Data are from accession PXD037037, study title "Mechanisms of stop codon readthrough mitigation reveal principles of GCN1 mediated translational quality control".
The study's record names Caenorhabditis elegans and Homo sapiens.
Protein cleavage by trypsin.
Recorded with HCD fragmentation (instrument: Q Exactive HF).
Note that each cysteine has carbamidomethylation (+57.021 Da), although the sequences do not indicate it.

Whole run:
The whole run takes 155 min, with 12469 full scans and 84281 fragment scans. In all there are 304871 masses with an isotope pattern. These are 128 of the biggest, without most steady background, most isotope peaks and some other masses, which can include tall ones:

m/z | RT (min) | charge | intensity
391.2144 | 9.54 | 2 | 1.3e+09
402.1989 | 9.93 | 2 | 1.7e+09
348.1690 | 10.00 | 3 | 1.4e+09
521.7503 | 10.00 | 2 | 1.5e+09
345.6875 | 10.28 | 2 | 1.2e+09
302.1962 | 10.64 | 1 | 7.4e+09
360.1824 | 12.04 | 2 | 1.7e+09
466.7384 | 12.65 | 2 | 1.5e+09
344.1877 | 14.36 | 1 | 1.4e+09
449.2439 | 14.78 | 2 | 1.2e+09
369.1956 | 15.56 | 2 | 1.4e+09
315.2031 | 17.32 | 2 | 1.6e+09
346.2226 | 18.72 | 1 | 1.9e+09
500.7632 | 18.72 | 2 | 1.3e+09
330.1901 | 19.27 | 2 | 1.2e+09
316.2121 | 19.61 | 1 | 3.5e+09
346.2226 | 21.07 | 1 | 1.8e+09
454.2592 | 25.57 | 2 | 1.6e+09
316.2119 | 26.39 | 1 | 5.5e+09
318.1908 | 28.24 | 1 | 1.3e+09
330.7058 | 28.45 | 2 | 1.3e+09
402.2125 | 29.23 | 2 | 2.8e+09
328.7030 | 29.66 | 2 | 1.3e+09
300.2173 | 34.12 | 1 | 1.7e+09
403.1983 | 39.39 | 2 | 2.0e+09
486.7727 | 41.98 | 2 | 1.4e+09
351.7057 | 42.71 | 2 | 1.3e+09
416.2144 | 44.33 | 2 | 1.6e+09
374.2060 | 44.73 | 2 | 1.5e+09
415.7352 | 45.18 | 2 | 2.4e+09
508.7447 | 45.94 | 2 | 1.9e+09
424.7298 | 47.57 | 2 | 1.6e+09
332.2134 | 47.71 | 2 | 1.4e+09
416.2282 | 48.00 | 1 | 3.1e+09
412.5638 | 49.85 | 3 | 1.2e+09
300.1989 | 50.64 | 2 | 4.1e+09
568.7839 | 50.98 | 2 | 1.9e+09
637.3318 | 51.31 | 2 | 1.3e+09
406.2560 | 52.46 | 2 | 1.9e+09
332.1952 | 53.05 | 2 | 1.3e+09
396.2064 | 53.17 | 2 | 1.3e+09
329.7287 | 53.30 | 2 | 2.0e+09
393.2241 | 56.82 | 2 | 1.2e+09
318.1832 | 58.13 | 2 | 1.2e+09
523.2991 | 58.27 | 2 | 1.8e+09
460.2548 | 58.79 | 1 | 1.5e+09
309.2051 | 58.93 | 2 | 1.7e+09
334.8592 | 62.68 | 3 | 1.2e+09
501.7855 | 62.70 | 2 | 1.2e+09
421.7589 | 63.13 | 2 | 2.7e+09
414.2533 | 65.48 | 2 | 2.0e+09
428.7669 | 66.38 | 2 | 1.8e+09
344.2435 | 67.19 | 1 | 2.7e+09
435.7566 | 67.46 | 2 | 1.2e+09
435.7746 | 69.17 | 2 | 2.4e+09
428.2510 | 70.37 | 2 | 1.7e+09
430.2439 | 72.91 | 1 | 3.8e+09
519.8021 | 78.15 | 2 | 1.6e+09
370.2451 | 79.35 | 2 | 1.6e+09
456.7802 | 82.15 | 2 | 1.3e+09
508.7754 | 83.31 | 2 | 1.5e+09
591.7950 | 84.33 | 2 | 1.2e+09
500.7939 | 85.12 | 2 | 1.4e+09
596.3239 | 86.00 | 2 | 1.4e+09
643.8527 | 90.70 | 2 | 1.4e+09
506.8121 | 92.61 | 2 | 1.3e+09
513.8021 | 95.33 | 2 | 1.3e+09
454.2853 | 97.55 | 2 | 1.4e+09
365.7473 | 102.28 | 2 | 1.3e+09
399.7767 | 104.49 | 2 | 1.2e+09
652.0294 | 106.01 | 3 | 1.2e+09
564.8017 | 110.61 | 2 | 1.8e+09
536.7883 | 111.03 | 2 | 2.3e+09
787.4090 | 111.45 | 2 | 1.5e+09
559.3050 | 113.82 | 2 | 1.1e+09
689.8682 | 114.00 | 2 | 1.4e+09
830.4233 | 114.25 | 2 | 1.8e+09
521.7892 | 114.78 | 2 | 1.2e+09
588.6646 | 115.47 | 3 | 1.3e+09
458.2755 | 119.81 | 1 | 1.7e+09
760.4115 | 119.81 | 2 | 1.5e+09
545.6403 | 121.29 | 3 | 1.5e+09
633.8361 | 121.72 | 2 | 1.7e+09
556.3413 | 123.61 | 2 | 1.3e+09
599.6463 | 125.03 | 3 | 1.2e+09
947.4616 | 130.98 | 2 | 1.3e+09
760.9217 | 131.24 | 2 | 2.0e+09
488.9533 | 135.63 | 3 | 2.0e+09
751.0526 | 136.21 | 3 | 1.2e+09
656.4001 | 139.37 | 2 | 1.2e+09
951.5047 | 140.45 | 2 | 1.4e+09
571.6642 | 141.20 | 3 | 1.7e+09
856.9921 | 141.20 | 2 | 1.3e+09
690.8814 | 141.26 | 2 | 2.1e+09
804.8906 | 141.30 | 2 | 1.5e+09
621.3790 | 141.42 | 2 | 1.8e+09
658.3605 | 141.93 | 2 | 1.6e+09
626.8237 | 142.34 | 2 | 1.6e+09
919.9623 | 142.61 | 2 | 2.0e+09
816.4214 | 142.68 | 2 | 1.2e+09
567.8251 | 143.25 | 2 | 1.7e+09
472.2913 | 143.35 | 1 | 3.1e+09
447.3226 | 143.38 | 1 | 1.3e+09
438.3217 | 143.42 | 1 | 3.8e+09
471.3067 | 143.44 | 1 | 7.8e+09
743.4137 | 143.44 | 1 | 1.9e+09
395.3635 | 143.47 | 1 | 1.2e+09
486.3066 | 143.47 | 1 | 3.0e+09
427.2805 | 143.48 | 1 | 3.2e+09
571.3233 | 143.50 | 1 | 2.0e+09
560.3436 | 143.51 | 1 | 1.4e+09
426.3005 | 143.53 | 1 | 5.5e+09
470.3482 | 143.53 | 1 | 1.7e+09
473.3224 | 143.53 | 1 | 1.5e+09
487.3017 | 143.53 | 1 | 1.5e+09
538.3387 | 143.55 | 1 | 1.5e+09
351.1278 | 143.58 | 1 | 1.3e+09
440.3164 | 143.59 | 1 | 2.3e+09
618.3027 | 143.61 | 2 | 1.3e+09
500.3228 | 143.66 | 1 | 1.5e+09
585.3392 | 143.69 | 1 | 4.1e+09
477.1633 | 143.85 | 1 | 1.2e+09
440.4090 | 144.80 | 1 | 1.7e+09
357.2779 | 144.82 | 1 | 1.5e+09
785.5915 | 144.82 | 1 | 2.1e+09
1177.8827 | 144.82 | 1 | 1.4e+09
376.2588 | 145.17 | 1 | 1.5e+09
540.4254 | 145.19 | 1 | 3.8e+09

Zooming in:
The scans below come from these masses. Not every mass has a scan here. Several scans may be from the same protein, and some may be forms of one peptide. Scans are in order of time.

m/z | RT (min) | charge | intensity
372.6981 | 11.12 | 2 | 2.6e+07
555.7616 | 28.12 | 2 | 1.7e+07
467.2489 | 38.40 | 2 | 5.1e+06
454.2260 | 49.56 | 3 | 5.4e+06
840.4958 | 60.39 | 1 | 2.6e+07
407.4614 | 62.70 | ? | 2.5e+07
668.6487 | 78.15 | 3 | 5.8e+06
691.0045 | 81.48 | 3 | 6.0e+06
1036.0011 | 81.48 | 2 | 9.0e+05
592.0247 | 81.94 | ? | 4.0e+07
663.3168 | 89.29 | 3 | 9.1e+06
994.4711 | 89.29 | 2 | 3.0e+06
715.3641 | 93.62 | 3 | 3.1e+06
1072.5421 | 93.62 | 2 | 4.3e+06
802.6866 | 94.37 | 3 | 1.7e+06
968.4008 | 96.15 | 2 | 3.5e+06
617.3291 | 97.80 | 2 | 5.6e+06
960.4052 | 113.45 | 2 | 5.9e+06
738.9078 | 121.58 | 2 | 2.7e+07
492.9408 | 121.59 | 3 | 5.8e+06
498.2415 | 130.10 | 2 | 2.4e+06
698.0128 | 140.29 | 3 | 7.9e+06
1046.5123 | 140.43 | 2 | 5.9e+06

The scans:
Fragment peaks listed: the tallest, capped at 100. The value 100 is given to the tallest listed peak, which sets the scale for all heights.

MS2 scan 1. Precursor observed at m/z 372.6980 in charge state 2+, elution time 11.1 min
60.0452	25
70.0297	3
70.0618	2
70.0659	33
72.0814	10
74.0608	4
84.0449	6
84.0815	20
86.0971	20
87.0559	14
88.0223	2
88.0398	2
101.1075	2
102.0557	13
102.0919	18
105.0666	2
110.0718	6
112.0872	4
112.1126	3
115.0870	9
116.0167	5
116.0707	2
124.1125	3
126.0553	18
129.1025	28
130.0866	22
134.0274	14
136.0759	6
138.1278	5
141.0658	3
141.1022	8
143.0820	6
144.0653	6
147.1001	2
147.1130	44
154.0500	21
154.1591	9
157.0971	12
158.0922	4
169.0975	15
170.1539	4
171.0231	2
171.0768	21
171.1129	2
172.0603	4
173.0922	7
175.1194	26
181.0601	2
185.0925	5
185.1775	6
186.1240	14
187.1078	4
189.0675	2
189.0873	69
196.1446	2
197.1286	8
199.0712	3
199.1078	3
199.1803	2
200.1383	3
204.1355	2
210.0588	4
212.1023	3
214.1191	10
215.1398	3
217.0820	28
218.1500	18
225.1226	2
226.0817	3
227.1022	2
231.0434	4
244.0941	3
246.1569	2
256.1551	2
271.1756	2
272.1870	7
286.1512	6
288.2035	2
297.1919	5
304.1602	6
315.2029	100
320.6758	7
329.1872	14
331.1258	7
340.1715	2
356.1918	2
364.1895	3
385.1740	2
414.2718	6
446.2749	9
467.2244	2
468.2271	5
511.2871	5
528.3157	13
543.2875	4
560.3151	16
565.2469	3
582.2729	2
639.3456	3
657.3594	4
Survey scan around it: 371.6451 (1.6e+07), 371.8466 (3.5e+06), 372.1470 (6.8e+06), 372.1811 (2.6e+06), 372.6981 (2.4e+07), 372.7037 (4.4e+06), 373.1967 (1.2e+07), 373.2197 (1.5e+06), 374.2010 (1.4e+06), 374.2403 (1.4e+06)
Explained peaks: 60.05 [a1], 70.07 [P immonium], 72.08 [V immonium], 84.04 [E-18 immonium], 84.08 [K-17 immonium], 87.06 [N immonium], 101.11 [K immonium], 102.06 [E immonium], 129.10 [y1-18], 130.09 [y1-17], 141.10 [int PA-28], 147.11 [y1], 169.10 [int PA], 186.12 [int NV-28], 189.09 [a2], 197.13 [int VP], 199.07 [b2-18], 200.14 [y2-18], 214.12 [int NV], 217.08 [b2], 218.15 [y2], 226.08 [int EN-18], 244.09 [int EN], 297.19 [y3-18], 315.20 [y3], 331.13 [b3], 364.19 [p-17^2], 414.27 [y4], 511.29 [y5-17], 528.32 [y5], 639.35 [y6-18], 657.36 [y6]
Plausible peptides:
* SENVPAK, 0.99
Source protein: Mitochondrial Ribosomal Protein, Small (mrps-30, O61818)

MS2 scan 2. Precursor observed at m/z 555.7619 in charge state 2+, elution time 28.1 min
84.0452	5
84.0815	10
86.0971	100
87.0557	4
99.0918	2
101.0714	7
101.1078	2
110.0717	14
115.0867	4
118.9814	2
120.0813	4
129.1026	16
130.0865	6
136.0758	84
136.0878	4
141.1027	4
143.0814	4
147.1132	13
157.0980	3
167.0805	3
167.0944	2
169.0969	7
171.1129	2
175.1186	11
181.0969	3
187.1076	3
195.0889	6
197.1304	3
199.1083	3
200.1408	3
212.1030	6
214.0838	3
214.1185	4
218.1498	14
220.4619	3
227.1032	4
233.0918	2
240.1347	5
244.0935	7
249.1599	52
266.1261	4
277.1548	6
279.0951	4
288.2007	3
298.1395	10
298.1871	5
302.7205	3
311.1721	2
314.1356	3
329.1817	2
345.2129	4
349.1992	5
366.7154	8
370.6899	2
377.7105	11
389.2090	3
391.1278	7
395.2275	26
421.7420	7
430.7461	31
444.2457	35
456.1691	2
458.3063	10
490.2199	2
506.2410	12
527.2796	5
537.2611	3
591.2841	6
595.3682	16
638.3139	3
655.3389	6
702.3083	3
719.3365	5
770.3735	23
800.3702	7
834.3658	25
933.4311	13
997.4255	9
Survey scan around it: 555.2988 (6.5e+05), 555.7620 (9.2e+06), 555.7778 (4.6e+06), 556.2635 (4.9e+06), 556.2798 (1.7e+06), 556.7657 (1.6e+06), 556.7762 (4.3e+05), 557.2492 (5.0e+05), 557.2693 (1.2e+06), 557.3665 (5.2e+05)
Explained peaks: 84.05 [E-18 immonium], 84.08 [K-17 immonium], 86.10 [L/I immonium], 101.07 [Q immonium], 101.11 [K immonium], 129.10 [y1-18], 130.09 [y1-17], 136.08 [Y immonium], 147.11 [y1], 199.11 [int PE-28], 200.14 [y2-18], 218.15 [y2], 227.10 [int PE], 244.09 [int DQ], 249.16 [a2], 277.15 [b2], 279.10 [int YD], 298.14 [int PEA], 329.18 [y3-18], 391.13 [int DQM[Oxidation]], 444.25 [y4], 490.22 [y8-18^2], 527.28 [y5-64], 591.28 [y5], 655.34 [y6-64], 702.31 [y6-17], 719.34 [y6], 770.37 [y7-64], 834.37 [y7], 933.43 [y8-64], 997.43 [y8]
Plausible peptides:
* IYDQM[Oxidation]PEAK, 0.99
Source protein: Probable NADH dehydrogenase [ubiquinone] iron-sulfur protein 7, mitochondrial (nduf-7, Q94360)

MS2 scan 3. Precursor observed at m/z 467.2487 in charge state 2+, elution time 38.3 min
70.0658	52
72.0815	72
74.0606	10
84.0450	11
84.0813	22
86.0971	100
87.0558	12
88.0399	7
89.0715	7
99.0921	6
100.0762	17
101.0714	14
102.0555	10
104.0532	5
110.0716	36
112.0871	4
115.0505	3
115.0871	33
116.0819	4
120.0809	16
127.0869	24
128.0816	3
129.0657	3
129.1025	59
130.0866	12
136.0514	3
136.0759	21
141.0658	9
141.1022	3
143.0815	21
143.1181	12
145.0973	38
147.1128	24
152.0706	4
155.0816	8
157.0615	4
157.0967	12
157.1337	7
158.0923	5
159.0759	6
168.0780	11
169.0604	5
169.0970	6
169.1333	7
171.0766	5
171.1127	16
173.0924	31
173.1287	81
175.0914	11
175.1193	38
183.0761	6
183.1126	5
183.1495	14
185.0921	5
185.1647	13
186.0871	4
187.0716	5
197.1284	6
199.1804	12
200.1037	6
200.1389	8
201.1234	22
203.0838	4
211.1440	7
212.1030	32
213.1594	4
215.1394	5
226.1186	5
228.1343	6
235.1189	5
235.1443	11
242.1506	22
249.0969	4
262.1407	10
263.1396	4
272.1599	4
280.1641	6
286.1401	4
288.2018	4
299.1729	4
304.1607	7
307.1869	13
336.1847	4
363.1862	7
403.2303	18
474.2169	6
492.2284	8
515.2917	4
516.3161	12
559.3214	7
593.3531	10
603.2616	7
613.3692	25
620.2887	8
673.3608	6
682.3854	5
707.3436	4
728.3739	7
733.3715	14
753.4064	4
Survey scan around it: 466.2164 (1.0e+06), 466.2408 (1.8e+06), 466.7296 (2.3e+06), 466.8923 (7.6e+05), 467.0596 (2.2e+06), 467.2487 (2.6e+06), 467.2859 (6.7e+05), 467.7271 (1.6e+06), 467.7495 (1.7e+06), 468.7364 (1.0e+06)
Explained peaks: 74.06 [T immonium], 84.05 [E-18 immonium], 84.08 [K-17 immonium], 86.10 [L/I immonium], 88.04 [D immonium], 101.07 [Q immonium], 102.06 [E immonium], 129.10 [y1-18], 130.09 [y1-17], 147.11 [y1], 173.13 [a2], 183.11 [b2-18], 201.12 [b2], 262.14 [y2], 363.19 [y3], 474.22 [y4-18], 492.23 [y4], 603.26 [y5-17], 620.29 [y5], 733.37 [y6]
Plausible peptides:
* SILQETDK, 0.99
Source protein: Large ribosomal subunit protein uL10m (mrpl-10, Q21083)

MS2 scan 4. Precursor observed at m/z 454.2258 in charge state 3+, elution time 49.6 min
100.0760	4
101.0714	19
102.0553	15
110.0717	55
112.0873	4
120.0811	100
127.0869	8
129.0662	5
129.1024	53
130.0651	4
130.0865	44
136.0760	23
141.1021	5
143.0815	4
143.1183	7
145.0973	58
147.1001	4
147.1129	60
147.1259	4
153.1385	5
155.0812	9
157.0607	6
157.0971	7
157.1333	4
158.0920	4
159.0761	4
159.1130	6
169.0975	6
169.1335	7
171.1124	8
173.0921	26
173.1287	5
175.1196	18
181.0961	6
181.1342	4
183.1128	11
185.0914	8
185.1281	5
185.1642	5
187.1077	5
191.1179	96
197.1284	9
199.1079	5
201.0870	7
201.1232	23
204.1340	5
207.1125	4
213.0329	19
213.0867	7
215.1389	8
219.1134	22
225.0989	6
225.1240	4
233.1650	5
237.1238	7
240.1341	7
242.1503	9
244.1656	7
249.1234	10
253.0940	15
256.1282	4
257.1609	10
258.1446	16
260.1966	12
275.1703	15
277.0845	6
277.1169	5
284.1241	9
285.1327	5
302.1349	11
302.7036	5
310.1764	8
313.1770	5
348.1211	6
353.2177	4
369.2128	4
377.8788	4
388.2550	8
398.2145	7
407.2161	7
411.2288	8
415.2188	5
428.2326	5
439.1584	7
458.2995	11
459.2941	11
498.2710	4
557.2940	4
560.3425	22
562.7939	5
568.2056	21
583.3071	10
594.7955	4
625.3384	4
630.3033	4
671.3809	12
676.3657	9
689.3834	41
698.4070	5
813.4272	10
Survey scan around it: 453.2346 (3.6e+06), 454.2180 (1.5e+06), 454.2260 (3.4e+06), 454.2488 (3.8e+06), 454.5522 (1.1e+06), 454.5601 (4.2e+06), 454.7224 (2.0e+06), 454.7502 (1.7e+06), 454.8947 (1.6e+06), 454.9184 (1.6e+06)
Explained peaks: 102.06 [E immonium], 110.07 [H immonium], 129.10 [y1-18], 130.09 [y1-17], 145.10 [a2], 147.11 [y1], 155.08 [b2-18], 173.09 [b2], 260.20 [y2], 284.12 [b3-18], 302.13 [b3], 348.12 [int AEM[Oxidation]], 398.21 [y7-18^2], 407.22 [y7^2], 458.30 [y4], 562.79 [y10-64^2], 594.80 [y10^2], 630.30 [y11^2], 676.37 [y6], 813.43 [y7]
Plausible peptides:
* TAEM[Oxidation]VHSMPTIK, 0.98
Source protein: Mitochondrial Ribosomal Protein, Small (mrps-30, O61818)

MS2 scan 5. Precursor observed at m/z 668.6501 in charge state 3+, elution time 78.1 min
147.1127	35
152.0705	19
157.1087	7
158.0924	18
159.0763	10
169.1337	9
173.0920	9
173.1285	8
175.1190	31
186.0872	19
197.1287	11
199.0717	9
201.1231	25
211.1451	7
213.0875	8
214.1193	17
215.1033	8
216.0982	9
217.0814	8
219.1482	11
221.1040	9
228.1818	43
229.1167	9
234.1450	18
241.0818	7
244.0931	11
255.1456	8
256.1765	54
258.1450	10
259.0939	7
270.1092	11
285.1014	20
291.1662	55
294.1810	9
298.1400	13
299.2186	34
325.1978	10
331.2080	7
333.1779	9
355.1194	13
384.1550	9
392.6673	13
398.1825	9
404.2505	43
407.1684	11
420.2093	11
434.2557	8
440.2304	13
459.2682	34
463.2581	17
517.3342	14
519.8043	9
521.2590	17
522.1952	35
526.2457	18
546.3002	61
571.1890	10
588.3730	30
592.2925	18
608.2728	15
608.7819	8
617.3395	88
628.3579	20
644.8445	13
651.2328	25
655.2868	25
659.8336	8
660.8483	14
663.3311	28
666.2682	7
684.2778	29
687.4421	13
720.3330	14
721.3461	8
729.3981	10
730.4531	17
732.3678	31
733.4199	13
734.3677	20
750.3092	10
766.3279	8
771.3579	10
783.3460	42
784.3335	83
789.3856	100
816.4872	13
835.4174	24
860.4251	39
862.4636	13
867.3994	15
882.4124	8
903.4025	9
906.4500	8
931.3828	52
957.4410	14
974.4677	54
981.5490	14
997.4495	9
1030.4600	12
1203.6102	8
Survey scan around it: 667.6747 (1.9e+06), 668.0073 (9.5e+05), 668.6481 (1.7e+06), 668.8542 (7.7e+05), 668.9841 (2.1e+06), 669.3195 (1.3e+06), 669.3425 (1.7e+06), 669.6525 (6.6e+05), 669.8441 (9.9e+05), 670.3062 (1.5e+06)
Explained peaks: 157.11 [y1-18], 158.09 [y1-17], 175.12 [y1], 186.09 [int GAG], 216.10 [int ASG], 221.10 [b2-64], 244.09 [int AGD], 256.18 [y2-18], 285.10 [b2], 331.21 [y3], 384.16 [b6-17^2], 392.67 [b6^2], 398.18 [b3], 459.27 [y5], 526.25 [b4], 546.30 [y6], 608.27 [b10^2], 617.34 [y7], 655.29 [b5], 720.33 [b6-64], 732.37 [y8], 766.33 [b6-18], 784.33 [b6], 789.39 [y9], 860.43 [y10], 867.40 [b7-64], 903.40 [a7], 931.38 [b7], 957.44 [y11-17], 974.47 [y11], 1030.46 [b8]
Plausible peptides:
* HM[Oxidation]LQEEFVNAGDASGAGVR, 0.99
Source protein: Mitochondrial Ribosomal Protein, Small (mrps-30, O61818)

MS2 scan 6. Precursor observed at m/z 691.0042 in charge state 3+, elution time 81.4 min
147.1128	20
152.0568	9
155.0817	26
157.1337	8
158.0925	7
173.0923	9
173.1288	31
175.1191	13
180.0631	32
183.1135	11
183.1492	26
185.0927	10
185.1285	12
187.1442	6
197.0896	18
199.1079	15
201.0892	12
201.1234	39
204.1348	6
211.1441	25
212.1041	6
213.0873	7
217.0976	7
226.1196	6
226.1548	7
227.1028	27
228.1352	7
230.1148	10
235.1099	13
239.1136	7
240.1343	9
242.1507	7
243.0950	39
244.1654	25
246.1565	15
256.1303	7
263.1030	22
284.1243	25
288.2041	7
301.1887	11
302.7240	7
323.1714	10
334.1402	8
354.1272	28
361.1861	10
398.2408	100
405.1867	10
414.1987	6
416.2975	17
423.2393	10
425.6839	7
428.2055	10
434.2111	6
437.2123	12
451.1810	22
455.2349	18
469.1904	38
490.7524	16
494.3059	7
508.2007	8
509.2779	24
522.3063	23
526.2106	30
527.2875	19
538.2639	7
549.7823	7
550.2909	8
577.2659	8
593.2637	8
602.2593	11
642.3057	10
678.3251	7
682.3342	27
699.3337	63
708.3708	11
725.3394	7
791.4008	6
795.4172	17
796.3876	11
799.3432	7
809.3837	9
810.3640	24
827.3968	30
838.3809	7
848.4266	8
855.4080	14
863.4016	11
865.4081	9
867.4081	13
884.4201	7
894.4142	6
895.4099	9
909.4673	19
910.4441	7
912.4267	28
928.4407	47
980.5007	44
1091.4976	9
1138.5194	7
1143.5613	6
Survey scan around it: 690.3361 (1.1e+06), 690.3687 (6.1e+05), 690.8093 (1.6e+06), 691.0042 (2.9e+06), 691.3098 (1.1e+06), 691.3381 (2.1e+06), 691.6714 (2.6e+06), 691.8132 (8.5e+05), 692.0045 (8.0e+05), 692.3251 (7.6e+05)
Explained peaks: 147.11 [y1], 157.13 [a2], 185.13 [b2], 226.15 [y2-18], 244.17 [y2], 284.12 [int EPG], 301.19 [y3], 398.24 [y4], 405.19 [y8-18^2], 414.20 [y8^2], 423.24 [b4], 455.23 [b8^2], 490.75 [b9^2], 494.31 [a5], 509.28 [y5-18], 522.31 [b5], 527.29 [y5], 642.31 [y6], 678.33 [b12-17^2], 682.33 [b6], 699.33 [y7], 795.42 [b7], 809.38 [y8-18], 810.36 [y8-17], 827.40 [y8], 884.42 [y16-18^2], 909.47 [b8], 928.44 [y9], 980.50 [b9], 1091.50 [y10], 1143.56 [b10]
Plausible peptides:
* LATHVCINAYTQGDEPGPK, 0.99
Source protein: Large ribosomal subunit protein mL54 (mrpl-54, O17839)

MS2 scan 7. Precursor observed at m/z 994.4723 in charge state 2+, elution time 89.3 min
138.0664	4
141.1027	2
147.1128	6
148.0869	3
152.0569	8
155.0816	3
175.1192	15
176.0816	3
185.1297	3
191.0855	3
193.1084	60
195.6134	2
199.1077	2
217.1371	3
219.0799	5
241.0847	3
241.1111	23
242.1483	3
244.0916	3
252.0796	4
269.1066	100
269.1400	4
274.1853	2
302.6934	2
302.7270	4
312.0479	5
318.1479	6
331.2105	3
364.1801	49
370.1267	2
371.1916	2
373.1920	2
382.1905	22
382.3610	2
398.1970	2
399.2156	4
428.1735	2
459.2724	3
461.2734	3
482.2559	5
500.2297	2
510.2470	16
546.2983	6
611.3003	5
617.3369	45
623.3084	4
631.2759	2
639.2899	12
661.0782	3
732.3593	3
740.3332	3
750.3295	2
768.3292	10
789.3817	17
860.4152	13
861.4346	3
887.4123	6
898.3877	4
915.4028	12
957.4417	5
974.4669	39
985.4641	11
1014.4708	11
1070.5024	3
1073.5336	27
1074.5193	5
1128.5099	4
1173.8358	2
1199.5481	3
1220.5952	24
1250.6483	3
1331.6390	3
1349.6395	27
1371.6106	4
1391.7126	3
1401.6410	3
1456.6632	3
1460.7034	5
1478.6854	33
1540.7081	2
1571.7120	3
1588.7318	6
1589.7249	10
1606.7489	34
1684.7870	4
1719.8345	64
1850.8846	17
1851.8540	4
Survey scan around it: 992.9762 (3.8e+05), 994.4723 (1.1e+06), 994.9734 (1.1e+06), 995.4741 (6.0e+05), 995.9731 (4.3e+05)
Compared with scan 5, the neutral mass is about 16.00 Da lighter. Shared peaks include that scan's y3, y5, y6, y7, y8, y9, y10 and y11. Moved by the same mass: that scan's b2 to 269.11, b3 to 382.19, b4 to 510.25, b5 to 639.29, b6 to 768.33.
Explained peaks: 175.12 [y1], 241.11 [a2], 242.15 [int LQ], 244.09 [int AGD], 269.11 [b2], 274.19 [y2], 331.21 [y3], 364.18 [b3-18], 371.19 [int LQE], 373.19 [int MLQ], 382.19 [b3], 459.27 [y5], 482.26 [a4], 510.25 [b4], 546.30 [y6], 611.30 [a5], 617.34 [y7], 639.29 [b5], 732.36 [y8], 750.33 [b6-18], 768.33 [b6], 789.38 [y9], 860.42 [y10], 887.41 [a7], 898.39 [b7-17], 915.40 [b7], 957.44 [y11-17], 974.47 [y11], 985.46 [p-18^2], 1014.47 [b8], 1073.53 [y12], 1128.51 [b9], 1199.55 [b10], 1220.60 [y13], 1331.64 [y14-18], 1349.64 [y14], 1371.61 [b12], 1460.70 [y15-18], 1478.69 [y15], 1588.73 [y16-18], 1589.72 [y16-17], 1606.75 [y16], 1719.83 [y17], 1850.88 [y18]
Plausible peptides:
* HMLQEEFVNAGDASGAGVR, 0.99
Source protein: Mitochondrial Ribosomal Protein, Small (mrps-30, O61818)

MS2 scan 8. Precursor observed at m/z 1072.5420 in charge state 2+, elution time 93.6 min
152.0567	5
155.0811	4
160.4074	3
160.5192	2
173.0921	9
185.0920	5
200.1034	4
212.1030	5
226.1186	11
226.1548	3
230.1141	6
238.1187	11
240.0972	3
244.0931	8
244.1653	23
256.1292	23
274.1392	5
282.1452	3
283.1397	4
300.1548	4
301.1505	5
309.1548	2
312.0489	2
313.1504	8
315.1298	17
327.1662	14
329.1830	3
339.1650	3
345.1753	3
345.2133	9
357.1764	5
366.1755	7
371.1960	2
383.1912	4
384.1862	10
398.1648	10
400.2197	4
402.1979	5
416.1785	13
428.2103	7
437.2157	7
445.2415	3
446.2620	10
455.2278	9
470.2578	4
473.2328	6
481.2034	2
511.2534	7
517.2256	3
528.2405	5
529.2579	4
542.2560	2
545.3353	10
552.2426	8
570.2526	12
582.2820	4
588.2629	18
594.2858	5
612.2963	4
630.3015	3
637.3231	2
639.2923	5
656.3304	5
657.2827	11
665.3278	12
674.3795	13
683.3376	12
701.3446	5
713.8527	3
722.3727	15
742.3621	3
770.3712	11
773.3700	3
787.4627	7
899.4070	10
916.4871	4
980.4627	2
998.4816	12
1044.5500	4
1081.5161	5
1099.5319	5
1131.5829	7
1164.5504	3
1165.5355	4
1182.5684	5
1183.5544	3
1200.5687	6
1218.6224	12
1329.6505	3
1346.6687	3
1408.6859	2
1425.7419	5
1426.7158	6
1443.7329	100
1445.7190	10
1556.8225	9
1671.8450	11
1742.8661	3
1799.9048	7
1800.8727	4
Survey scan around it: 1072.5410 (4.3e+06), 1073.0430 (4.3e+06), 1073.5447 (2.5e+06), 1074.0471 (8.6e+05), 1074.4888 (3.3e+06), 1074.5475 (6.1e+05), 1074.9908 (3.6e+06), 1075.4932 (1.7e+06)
Explained peaks: 155.08 [b2-18], 173.09 [b2], 200.10 [int AGA], 212.10 [int TAG-18], 226.12 [int PQ], 226.15 [y2-18], 230.11 [int TAG], 244.09 [int GAD], 244.17 [y2], 256.13 [b3-18], 274.14 [b3], 300.15 [int ADL], 301.15 [int TAGA], 313.15 [int PQS], 315.13 [int AGAD], 327.17 [b4-18], 345.18 [b4], 345.21 [y3], 357.18 [int GADL], 384.19 [b5-18], 402.20 [b5], 445.24 [a6], 446.26 [y4], 455.23 [b6-18], 473.23 [b6], 528.24 [int PQSSQ], 545.34 [y5], 570.25 [b7-18], 588.26 [b7], 657.28 [int PQSSQE], 665.33 [y12-17^2], 674.38 [y6], 683.34 [b8-18], 701.34 [b8], 713.85 [y13-17^2], 722.37 [y13^2], 787.46 [y7], 916.49 [y8], 1044.55 [y9], 1131.58 [y10], 1218.62 [y11], 1329.65 [y12-17], 1346.67 [y12], 1425.74 [y13-18], 1426.72 [y13-17], 1443.73 [y13], 1556.82 [y14], 1671.85 [y15], 1742.87 [y16], 1799.90 [y17]
Plausible peptides:
* ATTAGADLPQSSQEIEVTTPK, 0.99
Source protein: Mitochondrial Ribosomal Protein, Small (mrps-30, O61818)

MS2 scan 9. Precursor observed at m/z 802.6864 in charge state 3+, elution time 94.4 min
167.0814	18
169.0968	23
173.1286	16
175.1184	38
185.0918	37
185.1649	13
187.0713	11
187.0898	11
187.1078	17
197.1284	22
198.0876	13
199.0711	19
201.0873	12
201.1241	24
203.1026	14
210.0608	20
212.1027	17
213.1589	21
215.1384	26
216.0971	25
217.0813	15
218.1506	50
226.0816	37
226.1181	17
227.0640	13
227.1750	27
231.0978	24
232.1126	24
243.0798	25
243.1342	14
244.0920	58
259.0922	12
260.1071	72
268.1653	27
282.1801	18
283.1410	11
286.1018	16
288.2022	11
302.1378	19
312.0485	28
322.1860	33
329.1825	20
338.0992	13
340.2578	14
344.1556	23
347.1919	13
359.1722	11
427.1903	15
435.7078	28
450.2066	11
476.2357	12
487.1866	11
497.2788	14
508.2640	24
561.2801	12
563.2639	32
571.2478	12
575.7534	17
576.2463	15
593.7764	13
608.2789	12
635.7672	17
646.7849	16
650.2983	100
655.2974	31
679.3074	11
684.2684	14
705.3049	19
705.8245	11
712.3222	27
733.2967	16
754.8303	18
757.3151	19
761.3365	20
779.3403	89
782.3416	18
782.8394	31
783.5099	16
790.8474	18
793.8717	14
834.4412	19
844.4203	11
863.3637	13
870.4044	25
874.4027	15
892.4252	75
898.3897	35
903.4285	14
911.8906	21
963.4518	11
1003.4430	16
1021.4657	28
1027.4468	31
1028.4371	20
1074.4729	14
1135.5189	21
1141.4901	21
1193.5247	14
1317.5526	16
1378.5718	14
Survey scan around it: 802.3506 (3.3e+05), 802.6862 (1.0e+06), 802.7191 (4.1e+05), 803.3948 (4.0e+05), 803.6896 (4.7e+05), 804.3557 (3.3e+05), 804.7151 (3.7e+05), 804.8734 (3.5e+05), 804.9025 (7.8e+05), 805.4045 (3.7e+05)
Explained peaks: 201.12 [y2-17], 218.15 [y2], 322.19 [b3], 329.18 [y3-18], 347.19 [y3], 476.24 [y4], 508.26 [b4], 563.26 [y5], 571.25 [b9^2], 635.77 [b10^2], 650.30 [y6], 655.30 [b5], 684.27 [b11-17^2], 712.32 [b6], 757.32 [b12^2], 761.34 [y7-18], 779.34 [y7], 870.40 [a7], 874.40 [y8-18], 892.43 [y8], 898.39 [b7], 963.45 [b8-64], 1003.44 [y9-18], 1021.47 [y9], 1027.45 [b8], 1135.52 [y10], 1141.49 [b9], 1378.57 [y12]
Plausible peptides:
* IAHWM[Oxidation]GWENENELESSEEAK isolated at M+1, 0.95
Source protein: Mitochondrial Ribosomal Protein, Small (mrps-30, O61818)

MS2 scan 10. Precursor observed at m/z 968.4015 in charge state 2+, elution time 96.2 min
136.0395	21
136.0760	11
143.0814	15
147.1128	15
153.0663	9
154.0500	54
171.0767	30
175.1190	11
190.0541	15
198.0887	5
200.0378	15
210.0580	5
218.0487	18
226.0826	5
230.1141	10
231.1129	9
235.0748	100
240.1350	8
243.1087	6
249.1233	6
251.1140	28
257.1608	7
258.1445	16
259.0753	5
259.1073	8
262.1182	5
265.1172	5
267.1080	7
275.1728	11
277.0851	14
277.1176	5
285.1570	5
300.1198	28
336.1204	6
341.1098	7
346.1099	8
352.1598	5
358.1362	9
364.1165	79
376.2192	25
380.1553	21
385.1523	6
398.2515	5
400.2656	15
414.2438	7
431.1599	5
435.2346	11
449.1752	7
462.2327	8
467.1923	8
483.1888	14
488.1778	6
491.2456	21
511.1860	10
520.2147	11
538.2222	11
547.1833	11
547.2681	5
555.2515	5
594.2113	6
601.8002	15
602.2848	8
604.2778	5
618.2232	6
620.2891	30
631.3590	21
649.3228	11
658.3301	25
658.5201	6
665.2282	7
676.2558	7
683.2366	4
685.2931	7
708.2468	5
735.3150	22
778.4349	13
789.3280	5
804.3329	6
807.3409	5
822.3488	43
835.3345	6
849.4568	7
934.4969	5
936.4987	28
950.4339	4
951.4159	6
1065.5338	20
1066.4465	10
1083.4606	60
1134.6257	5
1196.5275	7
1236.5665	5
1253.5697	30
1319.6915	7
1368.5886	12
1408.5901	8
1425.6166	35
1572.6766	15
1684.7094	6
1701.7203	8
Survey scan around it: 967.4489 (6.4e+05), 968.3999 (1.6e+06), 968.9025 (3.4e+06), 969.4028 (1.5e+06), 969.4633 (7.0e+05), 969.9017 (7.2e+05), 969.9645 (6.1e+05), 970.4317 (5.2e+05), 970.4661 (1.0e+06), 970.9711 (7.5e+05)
Explained peaks: 147.11 [y1], 171.08 [b2-64], 230.11 [int TQ], 235.07 [b2], 249.12 [int EF-28], 257.16 [y2-18], 258.14 [y2-17], 259.08 [int M[Oxidation]E-18], 259.11 [int EF-18], 262.12 [int NF], 275.17 [y2], 277.09 [int M[Oxidation]E], 277.12 [int EF], 285.16 [int GIN], 300.12 [b3-64], 336.12 [a3], 346.11 [b3-18], 364.12 [b3], 376.22 [y3], 462.23 [int INFS], 483.19 [a4], 491.25 [y4], 511.19 [b4], 602.28 [y5-18], 620.29 [y5], 665.23 [b6-18], 676.26 [b7-64], 683.24 [b6], 735.32 [y6], 804.33 [y7-18], 822.35 [y7], 835.33 [b8-18], 951.42 [y8-18], 1083.46 [y9], 1253.57 [y11], 1368.59 [y12], 1408.59 [y13-17], 1425.62 [y13], 1572.68 [y14], 1684.71 [y15-17], 1701.72 [y15]
Plausible peptides:
* SM[Oxidation]EFGDGINFSDEDTQK, 0.99
Source protein: Mitochondrial Ribosomal Protein, Small (mrps-30, O61818)

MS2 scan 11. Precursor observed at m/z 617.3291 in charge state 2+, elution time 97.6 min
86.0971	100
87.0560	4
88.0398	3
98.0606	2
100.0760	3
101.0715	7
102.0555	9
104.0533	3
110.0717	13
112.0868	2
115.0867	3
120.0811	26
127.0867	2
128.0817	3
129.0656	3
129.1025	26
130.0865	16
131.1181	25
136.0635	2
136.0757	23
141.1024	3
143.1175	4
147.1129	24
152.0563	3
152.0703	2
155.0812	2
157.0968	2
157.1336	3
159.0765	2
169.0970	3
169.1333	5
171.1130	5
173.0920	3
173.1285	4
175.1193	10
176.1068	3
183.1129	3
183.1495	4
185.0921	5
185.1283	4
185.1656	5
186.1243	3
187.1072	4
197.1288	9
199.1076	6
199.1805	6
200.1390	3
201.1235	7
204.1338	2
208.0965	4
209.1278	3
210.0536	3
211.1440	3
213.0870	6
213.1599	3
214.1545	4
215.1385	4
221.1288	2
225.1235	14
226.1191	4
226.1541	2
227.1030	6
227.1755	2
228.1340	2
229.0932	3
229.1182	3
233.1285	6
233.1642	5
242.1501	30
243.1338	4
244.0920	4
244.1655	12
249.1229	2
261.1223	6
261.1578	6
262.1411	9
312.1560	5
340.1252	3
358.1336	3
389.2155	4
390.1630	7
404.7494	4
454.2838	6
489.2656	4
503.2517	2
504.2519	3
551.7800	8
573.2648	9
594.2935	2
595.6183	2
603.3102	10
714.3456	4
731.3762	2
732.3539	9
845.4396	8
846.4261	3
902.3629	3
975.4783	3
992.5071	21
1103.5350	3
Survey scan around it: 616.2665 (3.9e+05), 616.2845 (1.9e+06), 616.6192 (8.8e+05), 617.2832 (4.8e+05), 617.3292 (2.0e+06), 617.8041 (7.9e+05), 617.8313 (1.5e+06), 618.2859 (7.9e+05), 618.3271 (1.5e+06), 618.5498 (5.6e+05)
Explained peaks: 86.10 [L/I immonium], 87.06 [N immonium], 88.04 [D immonium], 101.07 [Q immonium], 102.06 [E immonium], 120.08 [F immonium], 129.10 [y1-18], 130.09 [y1-17], 147.11 [y1], 200.14 [int NL-28], 201.12 [int LD-28], 214.15 [a2], 215.14 [int LE-28], 225.12 [b2-17], 228.13 [int NL], 229.09 [int NN], 229.12 [int LD], 233.16 [int FL-28], 242.15 [b2], 243.13 [int LE], 244.09 [int EN], 261.16 [int FL], 262.14 [y2], 340.13 [int ENN-18], 358.13 [int ENN], 389.22 [b3], 489.27 [y4], 551.78 [y9-18^2], 603.31 [y5], 714.35 [y6-18], 732.35 [y6], 845.44 [y7], 975.48 [y8-17], 992.51 [y8], 1103.54 [y9-17]
Plausible peptides:
* IQFLENNLDK, 0.99
Source protein: Kinesin heavy chain (unc-116, P34540)

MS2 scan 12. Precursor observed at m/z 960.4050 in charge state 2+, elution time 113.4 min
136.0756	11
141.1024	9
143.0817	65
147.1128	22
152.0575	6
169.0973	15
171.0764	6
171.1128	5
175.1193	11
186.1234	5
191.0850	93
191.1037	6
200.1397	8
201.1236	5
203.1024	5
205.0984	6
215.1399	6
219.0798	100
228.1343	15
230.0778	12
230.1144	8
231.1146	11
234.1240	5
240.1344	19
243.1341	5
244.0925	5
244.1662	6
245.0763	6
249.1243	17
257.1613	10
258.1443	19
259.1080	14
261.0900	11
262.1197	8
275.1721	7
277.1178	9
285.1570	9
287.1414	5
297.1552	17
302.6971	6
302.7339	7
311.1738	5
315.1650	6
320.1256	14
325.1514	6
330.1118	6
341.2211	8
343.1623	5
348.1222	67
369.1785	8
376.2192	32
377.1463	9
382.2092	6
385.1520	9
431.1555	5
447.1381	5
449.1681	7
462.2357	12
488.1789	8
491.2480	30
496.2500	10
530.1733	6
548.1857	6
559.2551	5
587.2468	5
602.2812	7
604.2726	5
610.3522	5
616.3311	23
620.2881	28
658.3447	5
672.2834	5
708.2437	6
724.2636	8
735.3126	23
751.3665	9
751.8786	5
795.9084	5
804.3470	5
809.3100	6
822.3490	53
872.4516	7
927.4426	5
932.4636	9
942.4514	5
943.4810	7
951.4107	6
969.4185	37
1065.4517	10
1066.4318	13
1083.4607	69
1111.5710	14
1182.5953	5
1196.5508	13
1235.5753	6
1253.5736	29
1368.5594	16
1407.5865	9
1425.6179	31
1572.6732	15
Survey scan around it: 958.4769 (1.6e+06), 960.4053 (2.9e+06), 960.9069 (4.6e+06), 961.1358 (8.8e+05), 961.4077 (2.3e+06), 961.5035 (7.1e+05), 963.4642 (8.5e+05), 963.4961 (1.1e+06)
Against scan 10, this peptide measures about 15.99 Da lighter. Recurring here: scan 10's y4, y5, y6, y7, y9, y11, y13 and y14. Moved by the same mass: that scan's b2 to 219.08, b3 to 348.12.
Explained peaks: 147.11 [y1], 171.11 [int GI], 191.09 [a2], 200.14 [int IN-28], 205.10 [int FG], 219.08 [b2], 228.13 [int IN], 230.08 [int GDG], 230.11 [int TQ], 234.12 [int NF-28], 245.08 [int DE], 249.12 [int EF-28], 257.16 [y2-18], 258.14 [y2-17], 259.11 [int EF-18], 261.09 [int ME], 262.12 [int NF], 275.17 [y2], 277.12 [int EF], 285.16 [int GIN], 320.13 [a3], 330.11 [b3-18], 343.16 [int GDGI], 348.12 [b3], 376.22 [y3], 377.15 [int FGDG], 447.14 [int SDED], 449.17 [int EFGD], 462.24 [int INFS], 491.25 [y4], 602.28 [y5-18], 620.29 [y5], 724.26 [b7], 735.31 [y6], 804.35 [y7-18], 822.35 [y7], 951.41 [p-18^2], 969.42 [y8], 1065.45 [y9-18], 1066.43 [y9-17], 1083.46 [y9], 1196.55 [y10], 1253.57 [y11], 1407.59 [y13-18], 1425.62 [y13], 1572.67 [y14]
Plausible peptides:
* SMEFGDGINFSDEDTQK, 0.99
Source protein: Mitochondrial Ribosomal Protein, Small (mrps-30, O61818)

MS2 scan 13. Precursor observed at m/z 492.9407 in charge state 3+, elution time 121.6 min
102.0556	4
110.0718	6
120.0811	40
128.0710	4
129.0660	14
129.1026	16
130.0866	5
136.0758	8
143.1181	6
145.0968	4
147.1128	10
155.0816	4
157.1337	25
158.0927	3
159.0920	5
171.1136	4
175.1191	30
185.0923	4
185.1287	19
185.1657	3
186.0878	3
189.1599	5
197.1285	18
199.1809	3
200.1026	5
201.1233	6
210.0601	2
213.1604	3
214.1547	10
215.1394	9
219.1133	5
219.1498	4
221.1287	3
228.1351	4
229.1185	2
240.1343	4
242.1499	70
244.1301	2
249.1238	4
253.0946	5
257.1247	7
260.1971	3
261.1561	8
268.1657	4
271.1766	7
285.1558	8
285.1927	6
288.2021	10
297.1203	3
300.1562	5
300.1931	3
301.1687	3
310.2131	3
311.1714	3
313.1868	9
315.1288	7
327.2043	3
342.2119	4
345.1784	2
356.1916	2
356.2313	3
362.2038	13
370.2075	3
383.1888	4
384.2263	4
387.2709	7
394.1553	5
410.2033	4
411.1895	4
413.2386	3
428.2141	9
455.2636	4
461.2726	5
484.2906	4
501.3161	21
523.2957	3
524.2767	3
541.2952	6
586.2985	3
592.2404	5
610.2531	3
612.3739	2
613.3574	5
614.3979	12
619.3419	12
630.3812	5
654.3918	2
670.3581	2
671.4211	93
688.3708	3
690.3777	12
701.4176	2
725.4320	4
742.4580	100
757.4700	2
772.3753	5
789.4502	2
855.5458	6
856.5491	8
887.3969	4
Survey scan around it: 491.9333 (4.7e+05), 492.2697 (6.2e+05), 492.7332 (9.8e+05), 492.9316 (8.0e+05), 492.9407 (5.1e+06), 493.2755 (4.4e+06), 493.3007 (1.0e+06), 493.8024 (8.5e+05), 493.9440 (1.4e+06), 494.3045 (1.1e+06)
Explained peaks: 120.08 [F immonium], 129.10 [y1-18], 130.09 [y1-17], 147.11 [y1], 200.10 [b2], 244.13 [y2-17], 261.16 [y2], 297.12 [b3-18], 301.17 [y6-18^2], 315.13 [b3], 345.18 [y3-17], 362.20 [y3], 410.20 [b4-18], 411.19 [b4-17], 428.21 [b4], 461.27 [y4], 524.28 [b5-17], 541.30 [b5], 619.34 [y6], 670.36 [b6-18], 688.37 [b6], 690.38 [y7], 789.45 [y8]
Plausible peptides:
* QADLIFVAGTVTNK, 0.99
Source protein: Probable NADH dehydrogenase [ubiquinone] iron-sulfur protein 7, mitochondrial (nduf-7, Q94360)

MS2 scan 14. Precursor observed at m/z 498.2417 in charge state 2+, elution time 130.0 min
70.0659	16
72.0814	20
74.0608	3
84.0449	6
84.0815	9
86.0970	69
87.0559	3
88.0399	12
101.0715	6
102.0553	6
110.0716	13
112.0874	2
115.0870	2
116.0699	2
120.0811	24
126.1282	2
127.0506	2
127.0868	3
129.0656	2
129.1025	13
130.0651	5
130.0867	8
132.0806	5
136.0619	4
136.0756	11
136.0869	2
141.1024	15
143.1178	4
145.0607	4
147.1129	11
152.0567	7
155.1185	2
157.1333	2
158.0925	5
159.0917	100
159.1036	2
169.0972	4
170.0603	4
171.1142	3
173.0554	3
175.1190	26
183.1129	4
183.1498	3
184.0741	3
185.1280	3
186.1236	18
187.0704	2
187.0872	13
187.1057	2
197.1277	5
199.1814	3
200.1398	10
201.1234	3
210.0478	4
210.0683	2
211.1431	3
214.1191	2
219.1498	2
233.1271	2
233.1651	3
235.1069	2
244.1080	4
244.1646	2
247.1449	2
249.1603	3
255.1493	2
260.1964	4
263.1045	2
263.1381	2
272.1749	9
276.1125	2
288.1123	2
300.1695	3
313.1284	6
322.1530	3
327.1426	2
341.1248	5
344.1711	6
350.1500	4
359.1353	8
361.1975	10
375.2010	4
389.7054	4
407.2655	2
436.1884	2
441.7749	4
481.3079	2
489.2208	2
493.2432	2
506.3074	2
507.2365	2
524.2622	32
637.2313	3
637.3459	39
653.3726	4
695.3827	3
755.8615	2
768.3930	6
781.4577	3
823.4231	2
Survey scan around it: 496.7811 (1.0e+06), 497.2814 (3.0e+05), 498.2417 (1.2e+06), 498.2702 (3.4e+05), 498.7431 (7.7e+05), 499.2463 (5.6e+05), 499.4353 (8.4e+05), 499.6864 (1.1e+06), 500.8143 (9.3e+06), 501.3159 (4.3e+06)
Explained peaks: 86.10 [L/I immonium], 88.04 [a1], 112.09 [R-17 immonium], 136.08 [Y immonium], 145.06 [a2], 158.09 [y1-17], 159.09 [W immonium], 173.06 [b2], 175.12 [y1], 244.11 [int GW], 272.17 [int WL-28], 300.17 [int WL], 322.15 [int YW-28], 341.12 [b3-18], 344.17 [y2-17], 350.15 [int YW], 359.14 [b3], 361.20 [y2], 507.24 [y3-17], 524.26 [y3], 637.35 [y4], 823.42 [y5]
Plausible peptides:
* DGWLYWR, 0.95
Source protein: Large ribosomal subunit protein mL54 (mrpl-54, O17839)

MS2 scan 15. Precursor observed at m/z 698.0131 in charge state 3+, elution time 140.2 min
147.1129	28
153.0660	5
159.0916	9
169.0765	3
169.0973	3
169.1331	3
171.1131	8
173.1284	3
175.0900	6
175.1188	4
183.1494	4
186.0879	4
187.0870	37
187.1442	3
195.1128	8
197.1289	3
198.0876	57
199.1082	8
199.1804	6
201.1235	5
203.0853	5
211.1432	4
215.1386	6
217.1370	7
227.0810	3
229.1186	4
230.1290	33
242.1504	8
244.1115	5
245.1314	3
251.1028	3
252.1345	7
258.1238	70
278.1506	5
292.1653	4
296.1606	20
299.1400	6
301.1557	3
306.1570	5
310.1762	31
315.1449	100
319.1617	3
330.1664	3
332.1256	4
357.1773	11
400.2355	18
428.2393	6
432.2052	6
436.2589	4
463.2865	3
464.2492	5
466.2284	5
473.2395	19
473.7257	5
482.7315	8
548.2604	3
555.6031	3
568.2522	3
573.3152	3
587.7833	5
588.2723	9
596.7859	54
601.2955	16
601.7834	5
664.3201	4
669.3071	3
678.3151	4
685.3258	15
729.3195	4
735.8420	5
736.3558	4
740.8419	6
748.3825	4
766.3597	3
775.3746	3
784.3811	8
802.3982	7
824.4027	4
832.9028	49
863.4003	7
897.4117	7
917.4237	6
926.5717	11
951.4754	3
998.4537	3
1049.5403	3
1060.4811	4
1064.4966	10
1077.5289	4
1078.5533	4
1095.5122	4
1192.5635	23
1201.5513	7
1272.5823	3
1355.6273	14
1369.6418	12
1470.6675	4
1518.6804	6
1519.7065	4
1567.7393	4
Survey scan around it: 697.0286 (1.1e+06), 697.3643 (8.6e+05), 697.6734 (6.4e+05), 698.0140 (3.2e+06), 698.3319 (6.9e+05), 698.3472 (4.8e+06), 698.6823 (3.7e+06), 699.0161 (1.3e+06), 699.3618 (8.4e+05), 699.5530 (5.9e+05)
Explained peaks: 147.11 [y1], 159.09 [W immonium], 169.10 [int PA], 171.11 [int GI], 183.15 [int IP-28], 187.14 [int TL-28], 195.11 [int PP], 197.13 [int TL-18], 199.11 [int PT], 201.12 [int LD-28], 211.14 [int IP], 215.14 [int TL], 229.12 [int LD], 230.13 [a2], 258.12 [b2], 278.15 [int PPT-18], 292.17 [y2-18], 296.16 [int PPT], 306.16 [int PAH], 310.18 [y2], 315.14 [b3], 330.17 [int DTL], 464.25 [int PPTPA], 473.24 [y3], 568.25 [int PAHFD], 588.27 [y4], 685.33 [y11^2], 735.84 [y12^2], 775.37 [y13-18^2], 784.38 [y13^2], 802.40 [y6], 832.90 [y14^2], 917.42 [y7], 1064.50 [y8], 1201.55 [y9], 1272.58 [y10], 1369.64 [y11], 1567.74 [y13]
Plausible peptides:
* AWGIPPTPAHFDTLDYYK, 0.99
Source protein: Mitochondrial Ribosomal Protein, Small (mrps-30, O61818)

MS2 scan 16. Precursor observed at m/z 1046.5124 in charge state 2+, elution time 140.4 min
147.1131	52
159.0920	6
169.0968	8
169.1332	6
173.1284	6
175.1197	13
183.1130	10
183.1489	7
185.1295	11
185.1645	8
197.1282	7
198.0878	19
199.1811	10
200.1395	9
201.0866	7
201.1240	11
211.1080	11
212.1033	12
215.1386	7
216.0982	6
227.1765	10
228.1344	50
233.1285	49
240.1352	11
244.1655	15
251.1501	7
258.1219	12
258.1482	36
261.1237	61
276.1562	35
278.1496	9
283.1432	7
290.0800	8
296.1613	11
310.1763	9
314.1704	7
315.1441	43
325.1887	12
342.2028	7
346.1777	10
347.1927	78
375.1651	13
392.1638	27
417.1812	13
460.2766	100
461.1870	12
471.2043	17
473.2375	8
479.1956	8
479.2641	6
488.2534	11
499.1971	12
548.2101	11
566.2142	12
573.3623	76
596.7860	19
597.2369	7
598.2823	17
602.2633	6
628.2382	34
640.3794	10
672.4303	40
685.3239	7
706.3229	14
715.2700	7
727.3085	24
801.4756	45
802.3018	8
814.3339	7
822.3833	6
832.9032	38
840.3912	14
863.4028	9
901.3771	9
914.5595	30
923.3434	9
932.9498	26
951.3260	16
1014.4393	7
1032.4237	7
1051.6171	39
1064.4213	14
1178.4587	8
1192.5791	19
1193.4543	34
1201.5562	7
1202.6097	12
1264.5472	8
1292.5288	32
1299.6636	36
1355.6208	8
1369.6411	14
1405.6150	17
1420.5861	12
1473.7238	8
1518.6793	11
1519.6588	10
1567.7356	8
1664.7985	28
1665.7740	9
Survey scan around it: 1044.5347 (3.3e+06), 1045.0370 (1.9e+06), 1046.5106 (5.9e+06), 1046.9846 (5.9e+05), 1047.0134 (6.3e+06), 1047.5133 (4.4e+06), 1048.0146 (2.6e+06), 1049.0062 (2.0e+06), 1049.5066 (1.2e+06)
The same neutral mass as scan 15, at another charge and at about the same time. Shared peaks include scan 15's y1, y2, y3, y9, y11, y11^2, y13 and y14^2.
Explained peaks: 147.11 [y1], 159.09 [W immonium], 258.12 [b2], 310.18 [y2], 315.14 [b3], 473.24 [y3], 685.32 [y11^2], 832.90 [y14^2], 1201.56 [y9], 1369.64 [y11], 1567.74 [y13], 1664.80 [y14]
Plausible peptides:
* AWGIPPTPAHFDTLDYYK, 0.90
Source protein: Mitochondrial Ribosomal Protein, Small (mrps-30, O61818)

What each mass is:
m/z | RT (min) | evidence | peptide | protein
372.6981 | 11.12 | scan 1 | SENVPAK | mrps-30
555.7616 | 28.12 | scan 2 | IYDQM[Oxidation]PEAK | nduf-7
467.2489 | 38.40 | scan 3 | SILQETDK | mrpl-10
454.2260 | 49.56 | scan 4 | TAEM[Oxidation]VHSMPTIK | mrps-30
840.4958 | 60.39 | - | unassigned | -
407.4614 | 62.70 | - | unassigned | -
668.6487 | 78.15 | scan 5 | HM[Oxidation]LQEEFVNAGDASGAGVR | mrps-30
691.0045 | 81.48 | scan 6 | LATHVCINAYTQGDEPGPK | mrpl-54
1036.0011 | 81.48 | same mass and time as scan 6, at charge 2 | LATHVCINAYTQGDEPGPK | mrpl-54
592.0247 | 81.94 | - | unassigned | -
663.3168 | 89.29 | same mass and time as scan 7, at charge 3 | HMLQEEFVNAGDASGAGVR | mrps-30
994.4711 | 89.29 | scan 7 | HMLQEEFVNAGDASGAGVR | mrps-30
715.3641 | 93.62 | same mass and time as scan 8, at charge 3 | ATTAGADLPQSSQEIEVTTPK | mrps-30
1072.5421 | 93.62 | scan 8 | ATTAGADLPQSSQEIEVTTPK | mrps-30
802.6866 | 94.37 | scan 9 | IAHWM[Oxidation]GWENENELESSEEAK isolated at M+1 | mrps-30
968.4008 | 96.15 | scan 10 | SM[Oxidation]EFGDGINFSDEDTQK | mrps-30
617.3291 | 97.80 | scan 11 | IQFLENNLDK | unc-116
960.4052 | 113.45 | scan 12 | SMEFGDGINFSDEDTQK | mrps-30
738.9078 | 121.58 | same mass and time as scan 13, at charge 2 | QADLIFVAGTVTNK | nduf-7
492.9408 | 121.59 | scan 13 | QADLIFVAGTVTNK | nduf-7
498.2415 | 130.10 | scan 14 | DGWLYWR | mrpl-54
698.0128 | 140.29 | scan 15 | AWGIPPTPAHFDTLDYYK | mrps-30
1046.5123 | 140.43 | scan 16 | AWGIPPTPAHFDTLDYYK | mrps-30

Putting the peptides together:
- Scans 1, 4, 5, 7, 8, 9, 10, 12, 15 and 16: 7 peptides of Mitochondrial Ribosomal Protein, Small (mrps-30, O61818). These scans cover residues 18-45, 69-87, 94-105, 139-156, 192-208 and 373-392 of its 523 residues.
- Scans 2 and 13: 2 peptides of Probable NADH dehydrogenase [ubiquinone] iron-sulfur protein 7, mitochondrial (nduf-7, Q94360). These scans cover residues 102-115 and 123-131 of its 199 residues.
- Scans 6 and 14: 2 peptides of Large ribosomal subunit protein mL54 (mrpl-54, O17839). These scans cover residues 47-65 and 95-101 of its 133 residues.